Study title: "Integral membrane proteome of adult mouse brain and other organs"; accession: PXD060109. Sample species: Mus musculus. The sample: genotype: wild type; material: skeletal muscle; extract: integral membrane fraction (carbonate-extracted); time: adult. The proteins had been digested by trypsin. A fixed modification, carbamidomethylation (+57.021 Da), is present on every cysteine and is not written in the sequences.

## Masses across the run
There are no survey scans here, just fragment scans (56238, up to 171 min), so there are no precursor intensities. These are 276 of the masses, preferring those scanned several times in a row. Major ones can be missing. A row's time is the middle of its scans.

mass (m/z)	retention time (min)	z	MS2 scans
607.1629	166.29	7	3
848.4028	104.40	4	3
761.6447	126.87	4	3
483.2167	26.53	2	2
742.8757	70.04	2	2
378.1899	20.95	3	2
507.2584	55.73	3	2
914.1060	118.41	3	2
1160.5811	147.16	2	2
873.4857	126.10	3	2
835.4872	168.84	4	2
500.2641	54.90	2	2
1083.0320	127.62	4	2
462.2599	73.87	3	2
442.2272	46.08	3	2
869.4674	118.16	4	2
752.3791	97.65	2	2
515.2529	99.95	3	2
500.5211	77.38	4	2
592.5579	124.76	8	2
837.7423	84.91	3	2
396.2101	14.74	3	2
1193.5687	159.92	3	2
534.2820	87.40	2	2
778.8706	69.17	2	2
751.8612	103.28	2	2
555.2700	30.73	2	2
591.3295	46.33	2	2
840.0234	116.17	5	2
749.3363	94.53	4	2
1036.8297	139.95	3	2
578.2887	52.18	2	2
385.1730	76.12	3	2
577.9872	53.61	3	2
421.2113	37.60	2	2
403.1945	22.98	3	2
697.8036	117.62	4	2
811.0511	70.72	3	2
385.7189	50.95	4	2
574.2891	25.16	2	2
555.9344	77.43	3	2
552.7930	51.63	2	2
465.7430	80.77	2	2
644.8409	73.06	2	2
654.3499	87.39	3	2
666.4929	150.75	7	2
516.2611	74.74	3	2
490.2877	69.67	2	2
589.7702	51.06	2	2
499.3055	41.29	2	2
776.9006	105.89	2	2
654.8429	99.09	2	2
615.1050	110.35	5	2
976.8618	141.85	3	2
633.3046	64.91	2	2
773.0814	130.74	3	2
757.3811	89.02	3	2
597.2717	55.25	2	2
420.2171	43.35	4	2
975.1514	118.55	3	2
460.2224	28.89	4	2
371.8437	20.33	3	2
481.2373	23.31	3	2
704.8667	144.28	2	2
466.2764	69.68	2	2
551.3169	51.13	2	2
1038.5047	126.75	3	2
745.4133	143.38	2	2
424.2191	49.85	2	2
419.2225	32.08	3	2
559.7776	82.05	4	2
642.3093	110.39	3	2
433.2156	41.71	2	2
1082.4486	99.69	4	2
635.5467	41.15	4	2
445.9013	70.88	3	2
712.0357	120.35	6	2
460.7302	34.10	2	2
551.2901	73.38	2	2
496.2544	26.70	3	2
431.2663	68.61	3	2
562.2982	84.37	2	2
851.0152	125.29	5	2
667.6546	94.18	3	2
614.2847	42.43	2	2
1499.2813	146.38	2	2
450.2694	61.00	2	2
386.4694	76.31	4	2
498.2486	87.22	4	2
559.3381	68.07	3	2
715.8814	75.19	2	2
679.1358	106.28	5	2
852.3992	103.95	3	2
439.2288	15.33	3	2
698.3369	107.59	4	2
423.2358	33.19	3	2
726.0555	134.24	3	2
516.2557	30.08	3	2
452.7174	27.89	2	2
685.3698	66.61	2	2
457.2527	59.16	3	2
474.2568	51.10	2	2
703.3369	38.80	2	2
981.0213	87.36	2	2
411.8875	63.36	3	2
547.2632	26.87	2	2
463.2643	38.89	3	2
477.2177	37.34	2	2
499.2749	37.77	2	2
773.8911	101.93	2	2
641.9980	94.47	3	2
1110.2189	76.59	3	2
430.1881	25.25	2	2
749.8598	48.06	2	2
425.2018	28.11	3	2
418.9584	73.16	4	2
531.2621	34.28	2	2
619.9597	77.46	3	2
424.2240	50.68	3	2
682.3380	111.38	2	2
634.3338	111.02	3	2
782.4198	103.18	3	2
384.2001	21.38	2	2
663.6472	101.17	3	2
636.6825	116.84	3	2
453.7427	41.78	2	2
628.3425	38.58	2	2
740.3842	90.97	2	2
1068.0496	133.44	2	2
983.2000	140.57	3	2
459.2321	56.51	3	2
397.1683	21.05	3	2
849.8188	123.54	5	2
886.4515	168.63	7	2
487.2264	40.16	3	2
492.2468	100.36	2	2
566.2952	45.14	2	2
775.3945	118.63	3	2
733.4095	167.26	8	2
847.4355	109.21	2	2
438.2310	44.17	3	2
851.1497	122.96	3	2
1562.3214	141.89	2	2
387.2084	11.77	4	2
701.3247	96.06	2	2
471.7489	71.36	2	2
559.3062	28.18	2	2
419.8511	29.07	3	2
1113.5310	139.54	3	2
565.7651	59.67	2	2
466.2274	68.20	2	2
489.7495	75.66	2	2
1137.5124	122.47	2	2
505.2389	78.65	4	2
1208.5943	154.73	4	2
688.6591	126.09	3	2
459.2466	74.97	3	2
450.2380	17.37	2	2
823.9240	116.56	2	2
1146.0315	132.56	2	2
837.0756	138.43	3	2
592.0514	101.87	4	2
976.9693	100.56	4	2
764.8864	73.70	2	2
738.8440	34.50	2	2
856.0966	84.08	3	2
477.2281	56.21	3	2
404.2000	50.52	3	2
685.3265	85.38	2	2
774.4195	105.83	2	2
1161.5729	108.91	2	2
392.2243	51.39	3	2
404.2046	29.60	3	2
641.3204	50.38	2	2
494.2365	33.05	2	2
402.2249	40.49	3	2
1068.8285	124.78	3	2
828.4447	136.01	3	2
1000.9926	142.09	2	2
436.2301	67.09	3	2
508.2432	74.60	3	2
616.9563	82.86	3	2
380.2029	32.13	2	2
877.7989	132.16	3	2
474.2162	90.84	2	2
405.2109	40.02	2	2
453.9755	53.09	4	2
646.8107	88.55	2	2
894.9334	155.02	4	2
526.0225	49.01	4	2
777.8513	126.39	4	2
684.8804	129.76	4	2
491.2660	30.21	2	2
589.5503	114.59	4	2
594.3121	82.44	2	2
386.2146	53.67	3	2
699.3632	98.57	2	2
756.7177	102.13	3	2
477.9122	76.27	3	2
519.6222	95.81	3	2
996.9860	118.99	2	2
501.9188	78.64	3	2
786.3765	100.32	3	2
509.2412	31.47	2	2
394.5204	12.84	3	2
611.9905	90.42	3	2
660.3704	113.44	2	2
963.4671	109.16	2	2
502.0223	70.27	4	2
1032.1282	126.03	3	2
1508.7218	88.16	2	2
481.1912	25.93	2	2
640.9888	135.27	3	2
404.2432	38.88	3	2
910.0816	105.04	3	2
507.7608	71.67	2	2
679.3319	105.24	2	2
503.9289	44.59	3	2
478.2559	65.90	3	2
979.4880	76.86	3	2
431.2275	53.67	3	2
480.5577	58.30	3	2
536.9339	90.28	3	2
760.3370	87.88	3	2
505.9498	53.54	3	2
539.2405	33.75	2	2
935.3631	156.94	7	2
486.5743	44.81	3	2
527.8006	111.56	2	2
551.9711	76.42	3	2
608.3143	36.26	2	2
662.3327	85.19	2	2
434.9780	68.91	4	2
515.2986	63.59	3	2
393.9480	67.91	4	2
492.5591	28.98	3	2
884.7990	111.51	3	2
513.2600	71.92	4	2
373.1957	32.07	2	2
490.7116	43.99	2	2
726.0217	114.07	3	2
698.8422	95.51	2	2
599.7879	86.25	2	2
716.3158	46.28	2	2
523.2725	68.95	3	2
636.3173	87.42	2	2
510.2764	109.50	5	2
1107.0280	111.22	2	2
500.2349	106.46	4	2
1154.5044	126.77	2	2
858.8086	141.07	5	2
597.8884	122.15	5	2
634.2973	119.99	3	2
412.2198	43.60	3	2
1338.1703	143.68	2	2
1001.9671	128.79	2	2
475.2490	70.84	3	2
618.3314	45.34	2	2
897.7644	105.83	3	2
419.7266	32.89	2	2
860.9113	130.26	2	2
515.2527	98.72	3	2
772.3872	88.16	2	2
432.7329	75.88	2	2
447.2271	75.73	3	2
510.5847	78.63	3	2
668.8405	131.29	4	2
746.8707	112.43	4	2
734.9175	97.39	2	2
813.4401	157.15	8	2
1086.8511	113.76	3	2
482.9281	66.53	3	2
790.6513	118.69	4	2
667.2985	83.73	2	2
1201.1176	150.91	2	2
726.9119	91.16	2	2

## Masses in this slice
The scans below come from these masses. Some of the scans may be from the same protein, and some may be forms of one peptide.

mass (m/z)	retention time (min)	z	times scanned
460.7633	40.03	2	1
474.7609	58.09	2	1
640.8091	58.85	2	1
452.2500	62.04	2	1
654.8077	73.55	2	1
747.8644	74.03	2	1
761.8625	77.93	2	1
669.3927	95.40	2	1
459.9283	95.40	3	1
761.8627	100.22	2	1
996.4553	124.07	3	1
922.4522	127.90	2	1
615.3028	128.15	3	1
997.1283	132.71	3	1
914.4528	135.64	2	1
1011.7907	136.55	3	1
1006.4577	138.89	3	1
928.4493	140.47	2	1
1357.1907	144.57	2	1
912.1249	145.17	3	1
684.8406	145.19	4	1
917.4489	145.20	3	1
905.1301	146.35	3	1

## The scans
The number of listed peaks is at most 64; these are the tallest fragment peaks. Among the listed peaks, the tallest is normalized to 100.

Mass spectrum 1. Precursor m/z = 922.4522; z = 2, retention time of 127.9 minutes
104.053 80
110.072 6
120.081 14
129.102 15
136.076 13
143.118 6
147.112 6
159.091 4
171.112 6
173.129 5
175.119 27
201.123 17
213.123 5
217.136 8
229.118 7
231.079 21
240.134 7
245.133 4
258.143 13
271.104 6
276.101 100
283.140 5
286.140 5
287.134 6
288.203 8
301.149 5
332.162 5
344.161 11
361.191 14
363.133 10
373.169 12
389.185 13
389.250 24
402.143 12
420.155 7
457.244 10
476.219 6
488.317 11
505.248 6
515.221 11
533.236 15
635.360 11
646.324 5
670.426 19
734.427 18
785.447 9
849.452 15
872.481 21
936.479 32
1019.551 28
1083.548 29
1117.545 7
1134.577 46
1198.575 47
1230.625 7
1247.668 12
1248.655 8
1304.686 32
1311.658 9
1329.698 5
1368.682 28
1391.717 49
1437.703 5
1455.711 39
Best match: SGMISGLDFSDVM(+15.99)VTIR [99%]
Explained peaks: 175.119 y1, 288.203 y2, 389.250 y3, 488.317 y4, 635.360 y5, 734.427 y6, 849.452 y7, 936.479 y8, 1083.548 y9, 1198.575 y10, 1311.658 y11, 1368.682 y12, 1455.711 y13, 276.101 b3, 389.185 b4, 476.219 b5, 533.236 b6, 646.324 b7, 670.426 y6-CH4SO, 785.447 y7-CH4SO, 872.481 y8-CH4SO, 1019.551 y9-CH4SO, 1134.577 y10-CH4SO, 1247.668 y11-CH4SO, 1304.686 y12-CH4SO, 1391.717 y13-CH4SO, 1437.703 y13-H2O, 361.191 a4, 143.118 int GL-CO, 171.112 int GL, 173.129 int IS-CO, 201.123 int IS, 217.136 int MI-CO, 229.118 int LD, 240.134 int ISG-H2O, 245.133 int MI, 258.143 int ISG, 286.140 int GLD, 332.162 int MIS, 373.169 int SGLD, 104.053 imm M, 120.081 imm F

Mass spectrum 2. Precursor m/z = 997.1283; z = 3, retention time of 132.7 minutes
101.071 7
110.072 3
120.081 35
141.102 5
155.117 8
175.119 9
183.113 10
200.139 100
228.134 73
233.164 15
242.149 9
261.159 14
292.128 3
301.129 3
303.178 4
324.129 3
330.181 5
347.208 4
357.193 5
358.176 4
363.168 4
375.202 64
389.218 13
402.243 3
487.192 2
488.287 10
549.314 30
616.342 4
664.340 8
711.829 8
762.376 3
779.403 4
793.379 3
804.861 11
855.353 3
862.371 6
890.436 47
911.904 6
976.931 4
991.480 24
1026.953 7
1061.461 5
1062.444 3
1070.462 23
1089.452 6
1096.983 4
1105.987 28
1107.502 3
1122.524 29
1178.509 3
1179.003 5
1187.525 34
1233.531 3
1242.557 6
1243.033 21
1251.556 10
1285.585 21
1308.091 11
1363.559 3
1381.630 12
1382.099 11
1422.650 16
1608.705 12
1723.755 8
Best match: NIFLQYASTEVDGEHYMTPEDFVQR [99%]
Explained peaks: 175.119 y1, 303.178 y2, 402.243 y3, 549.314 y4, 664.340 y5, 793.379 y6, 890.436 y7, 991.480 y8, 1122.524 y9, 1285.585 y10, 1422.650 y11, 711.829 y11²⁺, 1608.705 y13, 804.861 y13²⁺, 1723.755 y14, 862.371 y14²⁺, 911.904 y15²⁺, 1026.953 y17²⁺, 1070.462 y18²⁺, 1105.987 y19²⁺, 1187.525 y20²⁺, 1251.556 y21²⁺, 1308.091 y22²⁺, 1381.630 y23²⁺, 228.134 b2, 375.202 b3, 488.287 b4, 616.342 b5, 779.403 b6, 1061.461 y18-H2O²⁺, 1096.983 y19-H2O²⁺, 1178.509 y20-H2O²⁺, 1179.003 y20-NH3²⁺, 1242.557 y21-H2O²⁺, 1243.033 y21-NH3²⁺, 357.193 b3-H2O, 358.176 b3-NH3, 762.376 b6-NH3, 200.139 a2, 347.208 a3, 233.164 int IF-CO, 242.149 int LQ, 261.159 int IF, 292.128 int QY, 301.129 int HY, 324.129 int GEH, 363.168 int QYA, 389.218 int FLQ, 487.192 int GEHY, 101.071 imm Q, 110.072 imm H, 120.081 imm F

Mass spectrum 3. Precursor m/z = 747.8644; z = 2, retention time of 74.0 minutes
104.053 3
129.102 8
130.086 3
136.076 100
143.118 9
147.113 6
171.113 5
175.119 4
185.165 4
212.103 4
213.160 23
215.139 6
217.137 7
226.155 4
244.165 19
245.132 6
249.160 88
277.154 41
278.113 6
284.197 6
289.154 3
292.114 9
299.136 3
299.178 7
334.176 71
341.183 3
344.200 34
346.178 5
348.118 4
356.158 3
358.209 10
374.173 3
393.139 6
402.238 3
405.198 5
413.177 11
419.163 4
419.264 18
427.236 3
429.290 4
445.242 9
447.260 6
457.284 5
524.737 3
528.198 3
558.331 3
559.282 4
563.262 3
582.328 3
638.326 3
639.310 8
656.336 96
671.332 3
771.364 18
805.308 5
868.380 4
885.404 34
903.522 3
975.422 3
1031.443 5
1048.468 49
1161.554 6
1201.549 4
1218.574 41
Best match: YLGLYNDPNSNPK [99%]
Explained peaks: 147.113 y1, 244.165 y2, 358.209 y3, 445.242 y4, 559.282 y5, 656.336 y6, 771.364 y7, 885.404 y8, 1048.468 y9, 524.737 y9²⁺, 1161.554 y10, 1218.574 y11, 277.154 b2, 334.176 b3, 447.260 b4, 129.102 y1-H2O, 130.086 y1-NH3, 226.155 y2-H2O, 341.183 y3-NH3, 638.326 y6-H2O, 639.310 y6-NH3, 868.380 y8-NH3, 1031.443 y9-NH3, 1201.549 y11-NH3, 249.160 a2, 419.264 a4, 143.118 int LG-CO, 171.113 int LG, 212.103 int PN, 278.113 int YN, 284.197 int LGL, 299.136 int PNS, 393.139 int YND, 413.177 int PNSN, 136.076 imm Y

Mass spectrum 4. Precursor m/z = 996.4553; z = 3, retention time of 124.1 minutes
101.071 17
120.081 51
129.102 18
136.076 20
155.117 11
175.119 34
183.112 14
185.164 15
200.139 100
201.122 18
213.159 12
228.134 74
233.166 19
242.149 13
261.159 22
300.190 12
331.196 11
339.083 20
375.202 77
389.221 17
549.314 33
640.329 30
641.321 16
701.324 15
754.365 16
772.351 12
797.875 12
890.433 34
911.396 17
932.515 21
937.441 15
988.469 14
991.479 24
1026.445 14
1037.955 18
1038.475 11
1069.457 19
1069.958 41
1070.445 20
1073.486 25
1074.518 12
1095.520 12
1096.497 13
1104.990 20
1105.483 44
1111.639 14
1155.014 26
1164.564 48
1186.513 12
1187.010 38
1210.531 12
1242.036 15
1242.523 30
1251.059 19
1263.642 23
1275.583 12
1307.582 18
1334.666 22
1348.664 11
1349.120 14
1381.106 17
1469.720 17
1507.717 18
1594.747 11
Best match: NIFLQYASTEVD(-18.01)GEHYM(+15.99)TPEDFVQR [15%]; else NIFLQYAST(-18.01)EVDGEHYM(+15.99)TPEDFVQR [5%]; else NIFLQYAS(-18.01)TEVDGEHYM(+15.99)TPEDFVQR [5%]
Positional isomers that this scan does not fully resolve.
Explained peaks under the best match: 175.119 y1, 549.314 y4, 890.433 y7, 991.479 y8, 1069.457 y18²⁺, 1104.990 y19²⁺, 1186.513 y20²⁺, 228.134 b2, 375.202 b3, 1074.518 y9-CH4SO, 1242.036 y21-NH3²⁺, 200.139 a2, 101.071 imm Q, 120.081 imm F, 136.076 imm Y, 1069.958 y18²⁺ isotope, 1105.483 y19²⁺ isotope

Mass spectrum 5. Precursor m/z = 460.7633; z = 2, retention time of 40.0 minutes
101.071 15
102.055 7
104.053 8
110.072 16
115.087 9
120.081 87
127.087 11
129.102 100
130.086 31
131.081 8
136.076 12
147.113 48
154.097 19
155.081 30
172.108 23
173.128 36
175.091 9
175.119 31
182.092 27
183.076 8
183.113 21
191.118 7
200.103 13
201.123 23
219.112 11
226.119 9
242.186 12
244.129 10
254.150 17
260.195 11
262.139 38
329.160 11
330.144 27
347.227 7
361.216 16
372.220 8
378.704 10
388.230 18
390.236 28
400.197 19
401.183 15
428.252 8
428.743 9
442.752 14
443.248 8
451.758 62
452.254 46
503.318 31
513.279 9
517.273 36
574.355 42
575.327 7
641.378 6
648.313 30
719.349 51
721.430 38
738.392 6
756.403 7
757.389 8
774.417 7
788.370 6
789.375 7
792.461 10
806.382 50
Best match: QAFALKDK [99%]
Explained peaks: 147.113 y1, 262.139 y2, 390.236 y3, 503.318 y4, 574.355 y5, 721.430 y6, 361.216 y6²⁺, 792.461 y7, 200.103 b2, 774.417 b7, 129.102 y1-H2O, 130.086 y1-NH3, 244.129 y2-H2O, 372.220 y3-H2O, 182.092 b2-H2O, 183.076 b2-NH3, 329.160 b3-H2O, 330.144 b3-NH3, 400.197 b4-H2O, 401.183 b4-NH3, 513.279 b5-H2O, 641.378 b6-H2O, 756.403 b7-H2O, 757.389 b7-NH3, 378.704 b7-H2O²⁺, 101.071 a1, 172.108 a2, 451.758 precursor-H2O²⁺, 452.254 precursor-NH3²⁺, 191.118 int AF-CO, 219.112 int AF, 242.186 int LK, 428.252 int ALKD, 120.081 imm F

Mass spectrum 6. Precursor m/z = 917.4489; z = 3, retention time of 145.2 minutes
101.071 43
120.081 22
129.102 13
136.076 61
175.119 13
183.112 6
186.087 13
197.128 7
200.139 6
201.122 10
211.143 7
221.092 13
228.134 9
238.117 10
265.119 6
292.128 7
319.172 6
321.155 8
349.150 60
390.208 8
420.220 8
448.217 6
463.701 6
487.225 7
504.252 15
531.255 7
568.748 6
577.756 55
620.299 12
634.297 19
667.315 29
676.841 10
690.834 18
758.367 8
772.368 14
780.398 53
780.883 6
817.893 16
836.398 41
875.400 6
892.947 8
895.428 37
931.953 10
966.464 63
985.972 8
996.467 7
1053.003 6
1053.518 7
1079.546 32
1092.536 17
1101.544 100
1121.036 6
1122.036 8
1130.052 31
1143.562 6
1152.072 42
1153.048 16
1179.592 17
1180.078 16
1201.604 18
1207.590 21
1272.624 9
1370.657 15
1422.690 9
Best match: YGQVTPLEIDILYQLADLYNASGR with a calcium ion in place of two protons (+37.947 Da); the site is not settled [90%]
Explained peaks: 175.119 y1, 319.172 y3, 390.208 y4, 504.252 y5, 667.315 y6, 780.398 y7, 895.428 y8, 966.464 y9, 1079.546 y10, 1207.590 y11, 1370.657 y12, 875.400 y15²⁺, 931.953 y16²⁺, 996.467 y17²⁺, 1053.003 y18²⁺, 1101.544 y19²⁺, 1152.072 y20²⁺, 1201.604 y21²⁺, 221.092 b2, 349.150 b3, 448.217 b4, 487.225 y5-NH3, 676.841 y12-H2O²⁺, 1092.536 y19-H2O²⁺, 1143.562 y20-NH3²⁺, 531.255 b5-H2O, 321.155 a3, 420.220 a4, 183.112 int VT-H2O, 186.087 int GQ, 200.139 int QV-CO, 201.122 int VT, 211.143 int PL, 228.134 int QV, 292.128 int YQ, 101.071 imm Q, 136.076 imm Y

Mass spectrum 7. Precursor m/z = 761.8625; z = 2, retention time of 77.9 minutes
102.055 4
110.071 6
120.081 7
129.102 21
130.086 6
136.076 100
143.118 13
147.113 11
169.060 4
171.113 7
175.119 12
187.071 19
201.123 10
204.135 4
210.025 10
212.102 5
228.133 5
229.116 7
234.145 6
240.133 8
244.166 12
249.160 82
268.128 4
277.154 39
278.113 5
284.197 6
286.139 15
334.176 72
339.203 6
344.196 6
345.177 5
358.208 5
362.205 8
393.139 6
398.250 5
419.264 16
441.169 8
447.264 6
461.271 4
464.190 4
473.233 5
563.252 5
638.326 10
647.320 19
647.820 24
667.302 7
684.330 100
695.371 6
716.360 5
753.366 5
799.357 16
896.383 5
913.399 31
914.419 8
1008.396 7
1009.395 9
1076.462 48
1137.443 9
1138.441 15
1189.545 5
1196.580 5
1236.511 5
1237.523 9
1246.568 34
Relative to scan 3, this peptide measures about 28.00 Da heavier. Shared peaks include scan 3's b2, b3, b4, y1, y2 and y3. Moved by the same mass: that scan's y4 to 473.233, y6 to 684.330, y7 to 799.357, y8 to 913.399, y9 to 1076.462.
Best match: YLGLYNDPNS(+27.99)NPK [90%]
Explained peaks: 147.113 y1, 244.166 y2, 358.208 y3, 473.233 y4, 684.330 y6, 799.357 y7, 913.399 y8, 1076.462 y9, 1189.545 y10, 1246.568 y11, 277.154 b2, 334.176 b3, 447.264 b4, 129.102 y1-H2O, 130.086 y1-NH3, 667.302 y6-NH3, 249.160 a2, 419.264 a4, 143.118 int LG-CO, 171.113 int LG, 212.102 int PN, 278.113 int YN, 284.197 int LGL, 393.139 int YND, 441.169 int NDPN, 136.076 imm Y

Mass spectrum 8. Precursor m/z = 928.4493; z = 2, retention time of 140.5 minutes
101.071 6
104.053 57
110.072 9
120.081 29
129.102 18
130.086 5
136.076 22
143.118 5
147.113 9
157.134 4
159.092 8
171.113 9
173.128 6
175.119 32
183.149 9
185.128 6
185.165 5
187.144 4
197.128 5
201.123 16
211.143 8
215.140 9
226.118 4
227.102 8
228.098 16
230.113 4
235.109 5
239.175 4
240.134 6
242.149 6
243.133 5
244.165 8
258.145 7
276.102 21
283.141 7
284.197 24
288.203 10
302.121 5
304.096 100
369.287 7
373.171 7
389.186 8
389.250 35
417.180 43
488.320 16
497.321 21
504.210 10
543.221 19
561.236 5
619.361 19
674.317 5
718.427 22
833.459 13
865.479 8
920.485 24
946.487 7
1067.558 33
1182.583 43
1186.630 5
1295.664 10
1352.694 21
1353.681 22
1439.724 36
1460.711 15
Relative to scan 1, the neutral mass is about 11.99 Da heavier. Shared peaks include scan 1's y1, y2, y3 and y4.
Best match: (+27.99)-SGMISGLDFSDVMVTIR [85%]
Explained peaks: 175.119 y1, 288.203 y2, 389.250 y3, 488.320 y4, 619.361 y5, 718.427 y6, 833.459 y7, 920.485 y8, 1067.558 y9, 1182.583 y10, 1295.664 y11, 1352.694 y12, 1439.724 y13, 304.096 b3, 417.180 b4, 504.210 b5, 561.236 b6, 674.317 b7, 543.221 b6-H2O, 276.102 a3, 389.186 a4, 143.118 int GL-CO, 171.113 int GL, 173.128 int IS-CO, 187.144 int TI-CO, 197.128 int TI-H2O, 201.123 int IS, 215.140 int TI, 235.109 int FS, 240.134 int ISG-H2O, 258.145 int ISG, 373.171 int SGLD, 104.053 imm M, 120.081 imm F

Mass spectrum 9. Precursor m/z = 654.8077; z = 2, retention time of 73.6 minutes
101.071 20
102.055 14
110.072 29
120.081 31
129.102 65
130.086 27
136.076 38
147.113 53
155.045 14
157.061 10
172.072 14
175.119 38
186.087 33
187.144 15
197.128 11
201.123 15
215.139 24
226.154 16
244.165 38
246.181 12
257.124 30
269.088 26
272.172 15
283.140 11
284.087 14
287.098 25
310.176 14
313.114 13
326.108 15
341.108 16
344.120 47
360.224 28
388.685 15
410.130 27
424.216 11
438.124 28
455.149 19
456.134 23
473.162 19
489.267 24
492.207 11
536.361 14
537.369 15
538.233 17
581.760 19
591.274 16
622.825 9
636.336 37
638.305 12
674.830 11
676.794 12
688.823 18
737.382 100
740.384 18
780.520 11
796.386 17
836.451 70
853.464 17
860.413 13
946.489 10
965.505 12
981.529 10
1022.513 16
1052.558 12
Best match: (+27.99)-SGNGEVTFENVK [80%]; else S(+27.99)GNGEVTFENVK [10%]
Positional isomers that this scan does not fully resolve.
Explained peaks under the best match: 147.113 y1, 246.181 y2, 360.224 y3, 489.267 y4, 636.336 y5, 737.382 y6, 836.451 y7, 1022.513 y9, 287.098 b3, 344.120 b4, 473.162 b5, 129.102 y1-H2O, 130.086 y1-NH3, 155.045 b2-H2O, 269.088 b3-H2O, 326.108 b4-H2O, 455.149 b5-H2O, 456.134 b5-NH3, 172.072 int GN, 201.123 int VT, 492.207 int TFEN, 102.055 imm E, 120.081 imm F

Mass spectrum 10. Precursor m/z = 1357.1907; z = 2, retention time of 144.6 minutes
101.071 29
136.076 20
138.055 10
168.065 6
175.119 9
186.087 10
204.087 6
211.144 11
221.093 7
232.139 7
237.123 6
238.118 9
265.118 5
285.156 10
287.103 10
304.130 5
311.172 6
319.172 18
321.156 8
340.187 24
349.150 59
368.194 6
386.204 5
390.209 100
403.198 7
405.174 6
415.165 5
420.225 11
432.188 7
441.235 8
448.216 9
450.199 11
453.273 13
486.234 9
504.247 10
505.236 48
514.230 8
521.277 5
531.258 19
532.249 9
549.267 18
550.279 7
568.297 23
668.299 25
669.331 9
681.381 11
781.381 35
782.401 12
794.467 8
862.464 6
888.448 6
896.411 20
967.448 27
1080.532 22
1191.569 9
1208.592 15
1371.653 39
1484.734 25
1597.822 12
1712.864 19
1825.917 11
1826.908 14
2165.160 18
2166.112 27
Against scan 6, the neutral mass is about 36.96 Da lighter. The peaks in common include scan 6's b2, b3, b4, y1, y3 and y4.
Best match: YGQVTPLEIDILYQLADLYN(+0.98)ASGR [99%]
Explained peaks: 175.119 y1, 232.139 y2, 319.172 y3, 390.209 y4, 505.236 y5, 668.299 y6, 781.381 y7, 896.411 y8, 967.448 y9, 1080.532 y10, 1208.592 y11, 1371.653 y12, 1484.734 y13, 1597.822 y14, 1712.864 y15, 1825.917 y16, 221.093 b2, 349.150 b3, 448.216 b4, 549.267 b5, 888.448 b8, 1191.569 y11-NH3, 531.258 b5-H2O, 321.156 a3, 420.225 a4, 186.087 int GQ, 211.144 int PL, 285.156 int GQV, 340.187 int PLE, 386.204 int GQVT, 441.235 int TPLE, 453.273 int PLEI, 568.297 int PLEID, 681.381 int PLEIDI, 101.071 imm Q, 136.076 imm Y, 1826.908 y16 isotope

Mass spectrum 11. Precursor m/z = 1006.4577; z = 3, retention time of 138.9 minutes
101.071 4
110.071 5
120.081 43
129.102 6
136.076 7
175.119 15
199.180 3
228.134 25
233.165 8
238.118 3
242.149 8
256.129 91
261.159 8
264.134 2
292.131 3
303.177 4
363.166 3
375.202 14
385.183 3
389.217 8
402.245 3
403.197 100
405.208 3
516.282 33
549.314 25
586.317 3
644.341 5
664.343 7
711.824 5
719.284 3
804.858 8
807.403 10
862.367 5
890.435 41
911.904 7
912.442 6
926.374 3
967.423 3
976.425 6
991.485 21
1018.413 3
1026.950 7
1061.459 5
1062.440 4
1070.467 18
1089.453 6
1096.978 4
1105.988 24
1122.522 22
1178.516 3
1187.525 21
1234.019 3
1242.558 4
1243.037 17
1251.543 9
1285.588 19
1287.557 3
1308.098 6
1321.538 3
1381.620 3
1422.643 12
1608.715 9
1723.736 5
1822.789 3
Relative to scan 2, this peptide measures about 27.99 Da heavier. Recurring here: that scan's y15²⁺, y17²⁺, y18²⁺, y19²⁺, y20²⁺, y21²⁺, y22²⁺ and y23²⁺. Shifted by that mass: that scan's b2 to 256.129, b3 to 403.197, b4 to 516.282, b5 to 644.341, b6 to 807.403.
Best match: (+27.99)-NIFLQYASTEVDGEHYMTPEDFVQR [90%]
Explained peaks: 175.119 y1, 303.177 y2, 402.245 y3, 549.314 y4, 664.343 y5, 890.435 y7, 991.485 y8, 1122.522 y9, 1285.588 y10, 1422.643 y11, 711.824 y11²⁺, 1608.715 y13, 804.858 y13²⁺, 1723.736 y14, 862.367 y14²⁺, 1822.789 y15, 911.904 y15²⁺, 976.425 y16²⁺, 1026.950 y17²⁺, 1070.467 y18²⁺, 1105.988 y19²⁺, 1187.525 y20²⁺, 1251.543 y21²⁺, 1308.098 y22²⁺, 1381.620 y23²⁺, 256.129 b2, 403.197 b3, 516.282 b4, 644.341 b5, 807.403 b6, 967.423 y16-H2O²⁺, 1061.459 y18-H2O²⁺, 1096.978 y19-H2O²⁺, 1243.037 y21-NH3²⁺, 238.118 b2-H2O, 385.183 b3-H2O, 228.134 a2, 375.202 a3, 233.165 int IF-CO, 242.149 int LQ, 261.159 int IF, 264.134 int QY-CO, 292.131 int QY, 363.166 int QYA, 389.217 int FLQ, 101.071 imm Q, 110.071 imm H, 120.081 imm F, 136.076 imm Y

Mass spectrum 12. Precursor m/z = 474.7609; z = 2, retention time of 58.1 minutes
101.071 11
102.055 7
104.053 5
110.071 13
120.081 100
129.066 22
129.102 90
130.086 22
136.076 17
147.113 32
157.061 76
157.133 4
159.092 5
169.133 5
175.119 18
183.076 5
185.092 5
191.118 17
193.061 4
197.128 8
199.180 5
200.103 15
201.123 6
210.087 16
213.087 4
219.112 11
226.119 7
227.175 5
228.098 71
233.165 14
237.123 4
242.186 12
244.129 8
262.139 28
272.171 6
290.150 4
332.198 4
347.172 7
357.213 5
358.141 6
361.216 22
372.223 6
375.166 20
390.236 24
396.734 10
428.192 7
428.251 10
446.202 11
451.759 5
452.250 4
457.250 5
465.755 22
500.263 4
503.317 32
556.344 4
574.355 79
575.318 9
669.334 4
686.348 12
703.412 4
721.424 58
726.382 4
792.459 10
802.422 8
Relative to scan 5, the neutral mass is about 28.00 Da heavier. Shared peaks include that scan's y1, y2, y3, y4, y5, y6, y6²⁺ and y7. Moved by the same mass: scan 5's b2 to 228.098.
Best match: (+27.99)-QAFALKDK [90%]
Explained peaks: 147.113 y1, 262.139 y2, 390.236 y3, 503.317 y4, 574.355 y5, 721.424 y6, 361.216 y6²⁺, 792.459 y7, 396.734 y7²⁺, 157.061 b1, 228.098 b2, 375.166 b3, 446.202 b4, 129.102 y1-H2O, 130.086 y1-NH3, 244.129 y2-H2O, 372.223 y3-H2O, 556.344 y5-H2O, 703.412 y6-H2O, 210.087 b2-H2O, 358.141 b3-NH3, 428.192 b4-H2O, 129.066 a1, 200.103 a2, 347.172 a3, 465.755 precursor-H2O²⁺, 191.118 int AF-CO, 219.112 int AF, 242.186 int LK, 290.150 int AFA, 332.198 int FAL, 357.213 int LKD, 428.251 int ALKD, 101.071 imm Q, 120.081 imm F

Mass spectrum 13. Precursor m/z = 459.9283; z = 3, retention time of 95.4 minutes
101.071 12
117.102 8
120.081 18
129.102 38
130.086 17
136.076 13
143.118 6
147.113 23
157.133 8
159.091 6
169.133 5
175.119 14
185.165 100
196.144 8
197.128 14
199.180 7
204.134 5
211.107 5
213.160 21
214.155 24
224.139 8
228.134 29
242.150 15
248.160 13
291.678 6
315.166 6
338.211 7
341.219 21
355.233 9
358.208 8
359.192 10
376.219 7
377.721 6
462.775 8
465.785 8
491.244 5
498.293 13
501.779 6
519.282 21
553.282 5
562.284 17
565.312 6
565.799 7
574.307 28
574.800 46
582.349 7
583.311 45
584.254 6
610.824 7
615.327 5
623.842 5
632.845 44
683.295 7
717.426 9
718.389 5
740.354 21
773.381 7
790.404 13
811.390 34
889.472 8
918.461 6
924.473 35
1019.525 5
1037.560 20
Best match: no reliable match

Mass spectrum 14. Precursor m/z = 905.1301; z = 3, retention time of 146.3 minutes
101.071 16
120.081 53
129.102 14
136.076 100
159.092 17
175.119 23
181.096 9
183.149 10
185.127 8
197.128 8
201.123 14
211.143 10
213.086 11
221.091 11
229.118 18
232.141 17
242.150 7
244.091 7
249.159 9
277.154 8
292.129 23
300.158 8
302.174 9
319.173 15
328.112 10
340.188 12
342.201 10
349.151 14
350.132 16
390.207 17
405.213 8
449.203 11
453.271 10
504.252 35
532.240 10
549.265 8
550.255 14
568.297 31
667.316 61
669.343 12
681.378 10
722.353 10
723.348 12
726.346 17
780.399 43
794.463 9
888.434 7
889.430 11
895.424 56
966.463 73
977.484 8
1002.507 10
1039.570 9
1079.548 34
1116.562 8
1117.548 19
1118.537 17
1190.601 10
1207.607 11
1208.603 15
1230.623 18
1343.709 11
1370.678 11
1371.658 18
Same neutral mass as scan 10, at another charge, but 2 min later. A modification may sit on another residue here, which would move the fragments between the two sites. Shared peaks include scan 10's b2, y1, y2, y3 and y4.
Best match: YGQ(+0.98)VTPLEIDILYQLADLYNASGR [95%]
Explained peaks: 175.119 y1, 232.141 y2, 319.173 y3, 390.207 y4, 504.252 y5, 667.316 y6, 780.399 y7, 895.424 y8, 966.463 y9, 1079.548 y10, 1207.607 y11, 1370.678 y12, 221.091 b2, 350.132 b3, 449.203 b4, 550.255 b5, 889.430 b8, 1002.507 b9, 1117.548 b10, 1230.623 b11, 1343.709 b12, 532.240 b5-H2O, 183.149 int PL-CO, 185.127 int LA, 201.123 int VT, 211.143 int PL, 229.118 int Q(+0.98)V, 242.150 int QL, 249.159 int LY-CO, 277.154 int LY, 292.129 int YQ, 340.188 int PLE, 342.201 int IDI, 349.151 int YNA, 405.213 int LYQ, 453.271 int PLEI, 568.297 int PLEID, 681.378 int PLEIDI, 101.071 imm Q, 136.076 imm Y, 1208.603 y11 isotope

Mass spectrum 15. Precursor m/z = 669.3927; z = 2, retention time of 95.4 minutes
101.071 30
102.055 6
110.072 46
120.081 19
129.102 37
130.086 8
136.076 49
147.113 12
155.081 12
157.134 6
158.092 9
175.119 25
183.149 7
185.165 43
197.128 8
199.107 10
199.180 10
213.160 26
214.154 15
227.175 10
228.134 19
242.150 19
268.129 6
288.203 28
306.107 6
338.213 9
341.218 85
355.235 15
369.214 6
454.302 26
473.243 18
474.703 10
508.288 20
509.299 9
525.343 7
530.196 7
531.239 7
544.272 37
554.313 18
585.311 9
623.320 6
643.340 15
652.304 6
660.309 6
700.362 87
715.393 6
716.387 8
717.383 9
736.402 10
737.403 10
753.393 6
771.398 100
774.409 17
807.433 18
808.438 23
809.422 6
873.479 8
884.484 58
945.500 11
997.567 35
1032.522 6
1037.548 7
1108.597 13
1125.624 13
Best match: IVQLLAGVAD(-18.01)QTK [65%]; else IVQLLAGVADQT(-18.01)K [25%]
Positional isomers that this scan does not fully resolve.
Explained peaks under the best match: 147.113 y1, 544.272 y5, 643.340 y6, 700.362 y7, 771.398 y8, 884.484 y9, 997.567 y10, 1125.624 y11, 213.160 b2, 341.218 b3, 454.302 b4, 129.102 y1-H2O, 130.086 y1-NH3, 753.393 y8-H2O, 1108.597 y11-NH3, 554.313 y11-H2O²⁺, 185.165 a2, 199.180 int LL-CO, 214.154 int QL-CO, 227.175 int LL, 228.134 int VQ, 242.150 int QL, 268.129 int VAD(-18.01), 355.235 int QLL, 101.071 imm Q

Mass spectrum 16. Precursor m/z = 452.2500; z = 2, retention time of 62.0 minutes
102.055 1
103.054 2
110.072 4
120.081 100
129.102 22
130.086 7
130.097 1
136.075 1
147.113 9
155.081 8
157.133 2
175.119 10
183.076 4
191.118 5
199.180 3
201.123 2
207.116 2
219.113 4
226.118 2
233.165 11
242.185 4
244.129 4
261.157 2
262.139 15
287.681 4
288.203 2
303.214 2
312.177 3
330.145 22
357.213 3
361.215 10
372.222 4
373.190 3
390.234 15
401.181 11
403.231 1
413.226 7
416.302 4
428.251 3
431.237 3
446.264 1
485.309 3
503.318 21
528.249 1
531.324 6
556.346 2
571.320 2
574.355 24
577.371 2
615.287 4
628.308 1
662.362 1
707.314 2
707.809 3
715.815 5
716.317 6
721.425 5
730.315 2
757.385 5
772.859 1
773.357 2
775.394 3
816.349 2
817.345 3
Relative to scan 5, the neutral mass is about 17.03 Da lighter. Recurring here: scan 5's y1, y2, y3, y4, y5, y6 and y6²⁺. Moved by the same mass: that scan's b2 to 183.076, b7 to 757.385.
Best match: (-17.03)-QAFALKDK [99%]
Explained peaks: 147.113 y1, 262.139 y2, 390.234 y3, 503.318 y4, 574.355 y5, 287.681 y5²⁺, 721.425 y6, 361.215 y6²⁺, 183.076 b2, 330.145 b3, 401.181 b4, 757.385 b7, 129.102 y1-H2O, 130.086 y1-NH3, 244.129 y2-H2O, 372.222 y3-H2O, 485.309 y4-H2O, 556.346 y5-H2O, 155.081 a2, 373.190 a4, 191.118 int AF-CO, 219.113 int AF, 242.185 int LK, 357.213 int LKD, 403.231 int AFAL, 428.251 int ALKD, 120.081 imm F

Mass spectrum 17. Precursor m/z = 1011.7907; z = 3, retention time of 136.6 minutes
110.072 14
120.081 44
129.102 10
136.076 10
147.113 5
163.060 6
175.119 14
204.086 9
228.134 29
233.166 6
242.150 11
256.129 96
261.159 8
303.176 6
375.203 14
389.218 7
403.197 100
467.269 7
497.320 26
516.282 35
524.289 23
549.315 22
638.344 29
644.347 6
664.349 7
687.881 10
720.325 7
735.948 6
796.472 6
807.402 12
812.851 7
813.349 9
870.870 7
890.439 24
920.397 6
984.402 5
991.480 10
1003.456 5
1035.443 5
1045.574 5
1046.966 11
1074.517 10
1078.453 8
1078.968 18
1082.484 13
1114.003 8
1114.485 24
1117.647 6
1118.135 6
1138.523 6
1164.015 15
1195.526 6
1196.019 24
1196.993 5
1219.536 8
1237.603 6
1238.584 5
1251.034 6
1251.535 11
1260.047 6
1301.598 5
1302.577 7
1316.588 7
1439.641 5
Compared with scan 11, this peptide measures about 16.00 Da heavier. The peaks in common include scan 11's b5, b6, y1, y2, y4, y5, y7 and y8. Moved by the same mass, divided by the ion's charge: that scan's y9 to 1138.523, y10 to 1301.598, y13²⁺ to 812.851, y18²⁺ to 1078.453, y19²⁺ to 1114.003.
Best match: (+27.99)-NIFLQYASTEVDGEHYM(+15.99)TPEDFVQR [90%]
Explained peaks: 175.119 y1, 303.176 y2, 549.315 y4, 664.349 y5, 890.439 y7, 991.480 y8, 1138.523 y9, 1301.598 y10, 812.851 y13²⁺, 1078.453 y18²⁺, 1114.003 y19²⁺, 1195.526 y20²⁺, 256.129 b2, 403.197 b3, 516.282 b4, 644.347 b5, 807.402 b6, 1316.588 b22²⁺, 1074.517 y9-CH4SO, 1251.034 y21-NH3²⁺, 228.134 a2, 375.203 a3, 233.166 int IF-CO, 242.150 int LQ, 261.159 int IF, 389.218 int FLQ, 110.072 imm H, 120.081 imm F, 136.076 imm Y, 813.349 y13²⁺ isotope, 1251.535 y21-NH3²⁺ isotope

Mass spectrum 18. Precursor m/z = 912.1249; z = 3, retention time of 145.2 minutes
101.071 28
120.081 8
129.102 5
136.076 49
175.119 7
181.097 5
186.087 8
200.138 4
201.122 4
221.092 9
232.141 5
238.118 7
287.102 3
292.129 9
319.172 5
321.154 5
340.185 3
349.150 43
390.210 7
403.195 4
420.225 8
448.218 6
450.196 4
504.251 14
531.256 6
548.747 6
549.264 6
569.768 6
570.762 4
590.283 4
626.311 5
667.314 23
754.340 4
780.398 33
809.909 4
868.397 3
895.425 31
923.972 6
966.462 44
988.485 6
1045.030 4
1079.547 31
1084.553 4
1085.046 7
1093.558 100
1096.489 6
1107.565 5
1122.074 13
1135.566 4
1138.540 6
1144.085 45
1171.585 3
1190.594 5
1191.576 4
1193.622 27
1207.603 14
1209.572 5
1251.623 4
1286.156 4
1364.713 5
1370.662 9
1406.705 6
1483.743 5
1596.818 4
Against scan 6, this peptide measures about 15.97 Da lighter. Recurring here: scan 6's y5, y6, y7, y8, y9, y10, y11 and y12. Shifted by that mass, divided by the ion's charge: that scan's y16²⁺ to 923.972, y17²⁺ to 988.485, y18²⁺ to 1045.030, y19²⁺ to 1093.558, y20²⁺ to 1144.085.
Best match: YGQVTPLEIDILYQLADLYNASGR with a sodium ion in place of a proton (+21.982 Da) (unlocalised) [90%]
Explained peaks: 175.119 y1, 232.141 y2, 319.172 y3, 390.210 y4, 504.251 y5, 667.314 y6, 780.398 y7, 895.425 y8, 966.462 y9, 1079.547 y10, 1207.603 y11, 1370.662 y12, 1483.743 y13, 923.972 y16²⁺, 988.485 y17²⁺, 1045.030 y18²⁺, 1093.558 y19²⁺, 1144.085 y20²⁺, 1193.622 y21²⁺, 1286.156 y23²⁺, 221.092 b2, 349.150 b3, 448.218 b4, 549.264 b5, 1138.540 b10, 1251.623 b11, 1364.713 b12, 1084.553 y19-H2O²⁺, 1085.046 y19-NH3²⁺, 1135.566 y20-NH3²⁺, 531.256 b5-H2O, 321.154 a3, 420.225 a4, 186.087 int GQ, 201.122 int VT, 292.129 int YQ, 340.185 int PLE, 590.283 int PLEID(+21.98), 101.071 imm Q, 136.076 imm Y

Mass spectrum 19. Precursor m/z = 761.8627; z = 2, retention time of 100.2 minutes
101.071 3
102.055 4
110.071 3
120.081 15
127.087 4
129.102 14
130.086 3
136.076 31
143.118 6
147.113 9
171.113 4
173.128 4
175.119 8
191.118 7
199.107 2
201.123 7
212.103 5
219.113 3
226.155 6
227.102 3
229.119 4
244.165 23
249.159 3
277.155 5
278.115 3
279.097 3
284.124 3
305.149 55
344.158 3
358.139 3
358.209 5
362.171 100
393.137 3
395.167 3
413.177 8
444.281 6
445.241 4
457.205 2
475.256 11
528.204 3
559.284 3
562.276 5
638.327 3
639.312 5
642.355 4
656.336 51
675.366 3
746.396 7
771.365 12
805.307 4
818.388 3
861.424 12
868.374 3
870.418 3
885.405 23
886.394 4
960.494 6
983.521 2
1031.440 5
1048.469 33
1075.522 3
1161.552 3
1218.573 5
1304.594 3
The same precursor as scan 7, but 22 min later. A modification may sit on another residue here, which would move the fragments between the two sites. Recurring here: scan 7's y1, y2 and y3.
Best match: (+27.99)-YLGLYNDPNSNPK [90%]
Explained peaks: 147.113 y1, 244.165 y2, 358.209 y3, 445.241 y4, 559.284 y5, 656.336 y6, 771.365 y7, 885.405 y8, 1048.469 y9, 1161.552 y10, 1218.573 y11, 305.149 b2, 362.171 b3, 475.256 b4, 129.102 y1-H2O, 130.086 y1-NH3, 226.155 y2-H2O, 639.312 y6-NH3, 868.374 y8-NH3, 1031.440 y9-NH3, 344.158 b3-H2O, 277.155 a2, 143.118 int LG-CO, 171.113 int LG, 212.103 int PN, 278.115 int YN, 393.137 int YND, 413.177 int PNSN, 136.076 imm Y

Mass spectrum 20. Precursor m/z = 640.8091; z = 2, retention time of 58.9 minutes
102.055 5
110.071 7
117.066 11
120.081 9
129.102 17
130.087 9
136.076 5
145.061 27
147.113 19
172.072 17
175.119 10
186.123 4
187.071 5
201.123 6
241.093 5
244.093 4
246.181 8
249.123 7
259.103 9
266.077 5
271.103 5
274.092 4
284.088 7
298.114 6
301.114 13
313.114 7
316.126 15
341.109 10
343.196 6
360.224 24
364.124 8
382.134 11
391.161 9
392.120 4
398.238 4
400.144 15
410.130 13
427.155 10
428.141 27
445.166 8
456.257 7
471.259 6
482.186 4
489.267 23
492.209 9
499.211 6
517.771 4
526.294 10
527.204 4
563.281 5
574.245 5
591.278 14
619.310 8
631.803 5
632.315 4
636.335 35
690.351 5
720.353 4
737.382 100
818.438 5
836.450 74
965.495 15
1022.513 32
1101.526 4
Best match: SGNGEVTFENVK [99%]
Explained peaks: 147.113 y1, 246.181 y2, 360.224 y3, 489.267 y4, 636.335 y5, 737.382 y6, 836.450 y7, 965.495 y8, 1022.513 y9, 145.061 b2, 259.103 b3, 316.126 b4, 445.166 b5, 129.102 y1-H2O, 130.087 y1-NH3, 343.196 y3-NH3, 471.259 y4-H2O, 619.310 y5-NH3, 720.353 y6-NH3, 818.438 y7-H2O, 241.093 b3-H2O, 298.114 b4-H2O, 427.155 b5-H2O, 428.141 b5-NH3, 527.204 b6-NH3, 117.066 a2, 631.803 precursor-H2O²⁺, 172.072 int GN, 187.071 int GE, 201.123 int VT, 244.093 int EN, 249.123 int TF, 301.114 int NGE, 391.161 int FEN, 492.209 int TFEN, 102.055 imm E, 120.081 imm F

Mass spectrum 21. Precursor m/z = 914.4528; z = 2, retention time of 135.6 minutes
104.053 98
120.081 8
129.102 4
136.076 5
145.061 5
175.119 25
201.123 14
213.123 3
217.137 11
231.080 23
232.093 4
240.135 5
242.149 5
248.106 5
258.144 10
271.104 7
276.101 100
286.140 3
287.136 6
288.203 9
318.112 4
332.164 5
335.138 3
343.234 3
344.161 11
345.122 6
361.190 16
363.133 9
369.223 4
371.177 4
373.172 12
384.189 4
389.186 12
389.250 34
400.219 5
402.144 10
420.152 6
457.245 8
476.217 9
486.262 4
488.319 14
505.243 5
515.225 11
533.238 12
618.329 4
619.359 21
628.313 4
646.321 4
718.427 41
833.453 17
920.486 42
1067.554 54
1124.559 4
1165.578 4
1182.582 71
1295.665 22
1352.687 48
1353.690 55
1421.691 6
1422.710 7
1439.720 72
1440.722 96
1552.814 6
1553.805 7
Against scan 1, this peptide measures about 16.00 Da lighter. The peaks in common include scan 1's b4, b5, b6, b7, y1, y2, y3 and y4. Moved by the same mass: that scan's y5 to 619.359, y6 to 718.427, y7 to 833.453, y8 to 920.486, y9 to 1067.554.
Best match: SGMISGLDFSDVMVTIR [99%]
Explained peaks: 175.119 y1, 288.203 y2, 389.250 y3, 488.319 y4, 619.359 y5, 718.427 y6, 833.453 y7, 920.486 y8, 1067.554 y9, 1182.582 y10, 1295.665 y11, 1352.687 y12, 1439.720 y13, 1552.814 y14, 145.061 b2, 276.101 b3, 389.186 b4, 476.217 b5, 533.238 b6, 646.321 b7, 371.177 b4-H2O, 515.225 b6-H2O, 628.313 b7-H2O, 248.106 a3, 361.190 a4, 505.243 a6, 618.329 a7, 201.123 int IS, 240.135 int ISG-H2O, 258.144 int ISG, 286.140 int GLD, 332.164 int MIS, 373.172 int SGLD, 104.053 imm M, 120.081 imm F, 1353.690 y12 isotope, 1440.722 y13 isotope, 1553.805 y14 isotope

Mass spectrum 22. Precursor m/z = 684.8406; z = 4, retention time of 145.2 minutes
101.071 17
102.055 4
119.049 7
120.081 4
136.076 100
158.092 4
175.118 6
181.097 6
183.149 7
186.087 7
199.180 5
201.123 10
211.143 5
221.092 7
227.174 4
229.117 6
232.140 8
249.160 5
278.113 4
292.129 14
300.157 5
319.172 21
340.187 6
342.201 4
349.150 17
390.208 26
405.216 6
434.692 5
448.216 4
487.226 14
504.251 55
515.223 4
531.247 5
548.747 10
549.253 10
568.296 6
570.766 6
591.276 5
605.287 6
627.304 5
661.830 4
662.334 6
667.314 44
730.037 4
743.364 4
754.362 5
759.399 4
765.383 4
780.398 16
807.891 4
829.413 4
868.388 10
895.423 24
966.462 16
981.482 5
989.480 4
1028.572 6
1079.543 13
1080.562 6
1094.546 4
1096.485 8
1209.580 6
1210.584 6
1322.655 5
Compared with scan 18, the neutral mass is about 1.98 Da heavier. Recurring here: that scan's y3, y4, y5, y6, y7, y8, y9 and y10. Shifted by that mass, divided by the ion's charge: that scan's y17²⁺ to 989.480, y19²⁺ to 1094.546.
Best match: YGQVTPLEIDILYQLADLYNASGR with an aluminium ion in place of three protons (+23.958 Da); the site is not settled [90%]
Explained peaks: 175.118 y1, 232.140 y2, 319.172 y3, 390.208 y4, 504.251 y5, 667.314 y6, 780.398 y7, 895.423 y8, 966.462 y9, 1079.543 y10, 989.480 y17²⁺, 1094.546 y19²⁺, 221.092 b2, 349.150 b3, 448.216 b4, 759.399 b7, 158.092 y1-NH3, 487.226 y5-NH3, 183.149 int PL-CO, 186.087 int GQ, 199.180 int IL-CO, 201.123 int VT, 211.143 int PL, 227.174 int IL, 229.117 int DL, 278.113 int YN, 292.129 int YQ, 300.157 int LAD, 340.187 int PLE, 101.071 imm Q, 102.055 imm E, 136.076 imm Y

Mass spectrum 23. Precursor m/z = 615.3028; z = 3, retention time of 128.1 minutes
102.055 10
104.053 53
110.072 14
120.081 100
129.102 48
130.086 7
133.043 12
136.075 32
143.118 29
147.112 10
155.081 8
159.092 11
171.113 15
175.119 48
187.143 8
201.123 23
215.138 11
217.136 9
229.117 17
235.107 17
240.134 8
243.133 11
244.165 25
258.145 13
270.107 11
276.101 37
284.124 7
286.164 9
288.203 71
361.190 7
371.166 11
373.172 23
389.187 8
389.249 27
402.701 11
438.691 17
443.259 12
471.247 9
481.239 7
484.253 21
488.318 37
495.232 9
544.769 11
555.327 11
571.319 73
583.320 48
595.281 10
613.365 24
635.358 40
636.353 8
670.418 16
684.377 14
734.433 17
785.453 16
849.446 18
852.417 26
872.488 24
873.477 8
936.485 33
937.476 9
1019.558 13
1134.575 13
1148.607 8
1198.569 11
Same neutral mass as scan 1, at another charge and at about the same time. Recurring here: scan 1's y2, y3, y4, y5, y6, y7, y8 and y10.
Best match: SGMISGLDFSDVM(+15.99)VTIR [99%]
Explained peaks: 175.119 y1, 288.203 y2, 389.249 y3, 488.318 y4, 635.358 y5, 734.433 y6, 849.446 y7, 936.485 y8, 1198.569 y10, 276.101 b3, 389.187 b4, 785.453 y7-CH4SO, 872.488 y8-CH4SO, 1134.575 y10-CH4SO, 361.190 a4, 240.134 int ISG-H2O, 258.145 int ISG, 373.172 int SGLD, 104.053 imm M, 120.081 imm F

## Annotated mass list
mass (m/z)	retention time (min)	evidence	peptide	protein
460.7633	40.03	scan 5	QAFALKDK	Slc25a12
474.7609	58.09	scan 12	(+27.99)-QAFALKDK	Slc25a12
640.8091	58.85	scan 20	SGNGEVTFENVK	Slc25a12
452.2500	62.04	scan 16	(-17.03)-QAFALKDK	Slc25a12
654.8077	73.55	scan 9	(+27.99)-SGNGEVTFENVK (site uncertain)	Slc25a12
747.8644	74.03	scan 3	YLGLYNDPNSNPK	Slc25a12
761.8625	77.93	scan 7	YLGLYNDPNS(+27.99)NPK	Slc25a12
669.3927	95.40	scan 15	IVQLLAGVAD(-18.01)QTK (site uncertain)	Slc25a12
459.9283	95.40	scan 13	unassigned	-
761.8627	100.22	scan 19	(+27.99)-YLGLYNDPNSNPK	Slc25a12
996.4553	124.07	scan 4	NIFLQYASTEVD(-18.01)GEHYM(+15.99)TPEDFVQR (only a guess)	Slc25a12, if the peptide is right
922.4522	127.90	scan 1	SGMISGLDFSDVM(+15.99)VTIR	Slc25a12
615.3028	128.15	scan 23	SGMISGLDFSDVM(+15.99)VTIR	Slc25a12
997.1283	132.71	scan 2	NIFLQYASTEVDGEHYMTPEDFVQR	Slc25a12
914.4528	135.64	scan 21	SGMISGLDFSDVMVTIR	Slc25a12
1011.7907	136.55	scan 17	(+27.99)-NIFLQYASTEVDGEHYM(+15.99)TPEDFVQR	Slc25a12
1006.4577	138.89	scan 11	(+27.99)-NIFLQYASTEVDGEHYMTPEDFVQR	Slc25a12
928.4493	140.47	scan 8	(+27.99)-SGMISGLDFSDVMVTIR	Slc25a12
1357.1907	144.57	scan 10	YGQVTPLEIDILYQLADLYN(+0.98)ASGR	Slc25a12
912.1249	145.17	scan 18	YGQVTPLEIDILYQLADLYNASGR, carrying a sodium ion in place of a proton (+21.982 Da) at an undetermined site	Slc25a12
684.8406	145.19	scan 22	YGQVTPLEIDILYQLADLYNASGR and an aluminium ion in place of three protons (+23.958 Da), position not fixed by the fragments	Slc25a12
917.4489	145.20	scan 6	YGQVTPLEIDILYQLADLYNASGR with a calcium ion in place of two protons (+37.947 Da) (unlocalised)	Slc25a12
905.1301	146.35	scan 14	YGQ(+0.98)VTPLEIDILYQLADLYNASGR	Slc25a12

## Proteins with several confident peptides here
- Scans 1, 2, 3, 5, 6, 7, 8, 9, 10, 11, 12, 14, 15, 16, 17, 18, 19, 20, 21, 22 and 23: 7 peptides of Electrogenic aspartate/glutamate antiporter SLC25A12, mitochondrial (Slc25a12, Q8BH59). These scans cover residues 18-68, 101-112, 164-171, 174-190 and 260-283 of its 677 residues. Scan 4 may belong here too.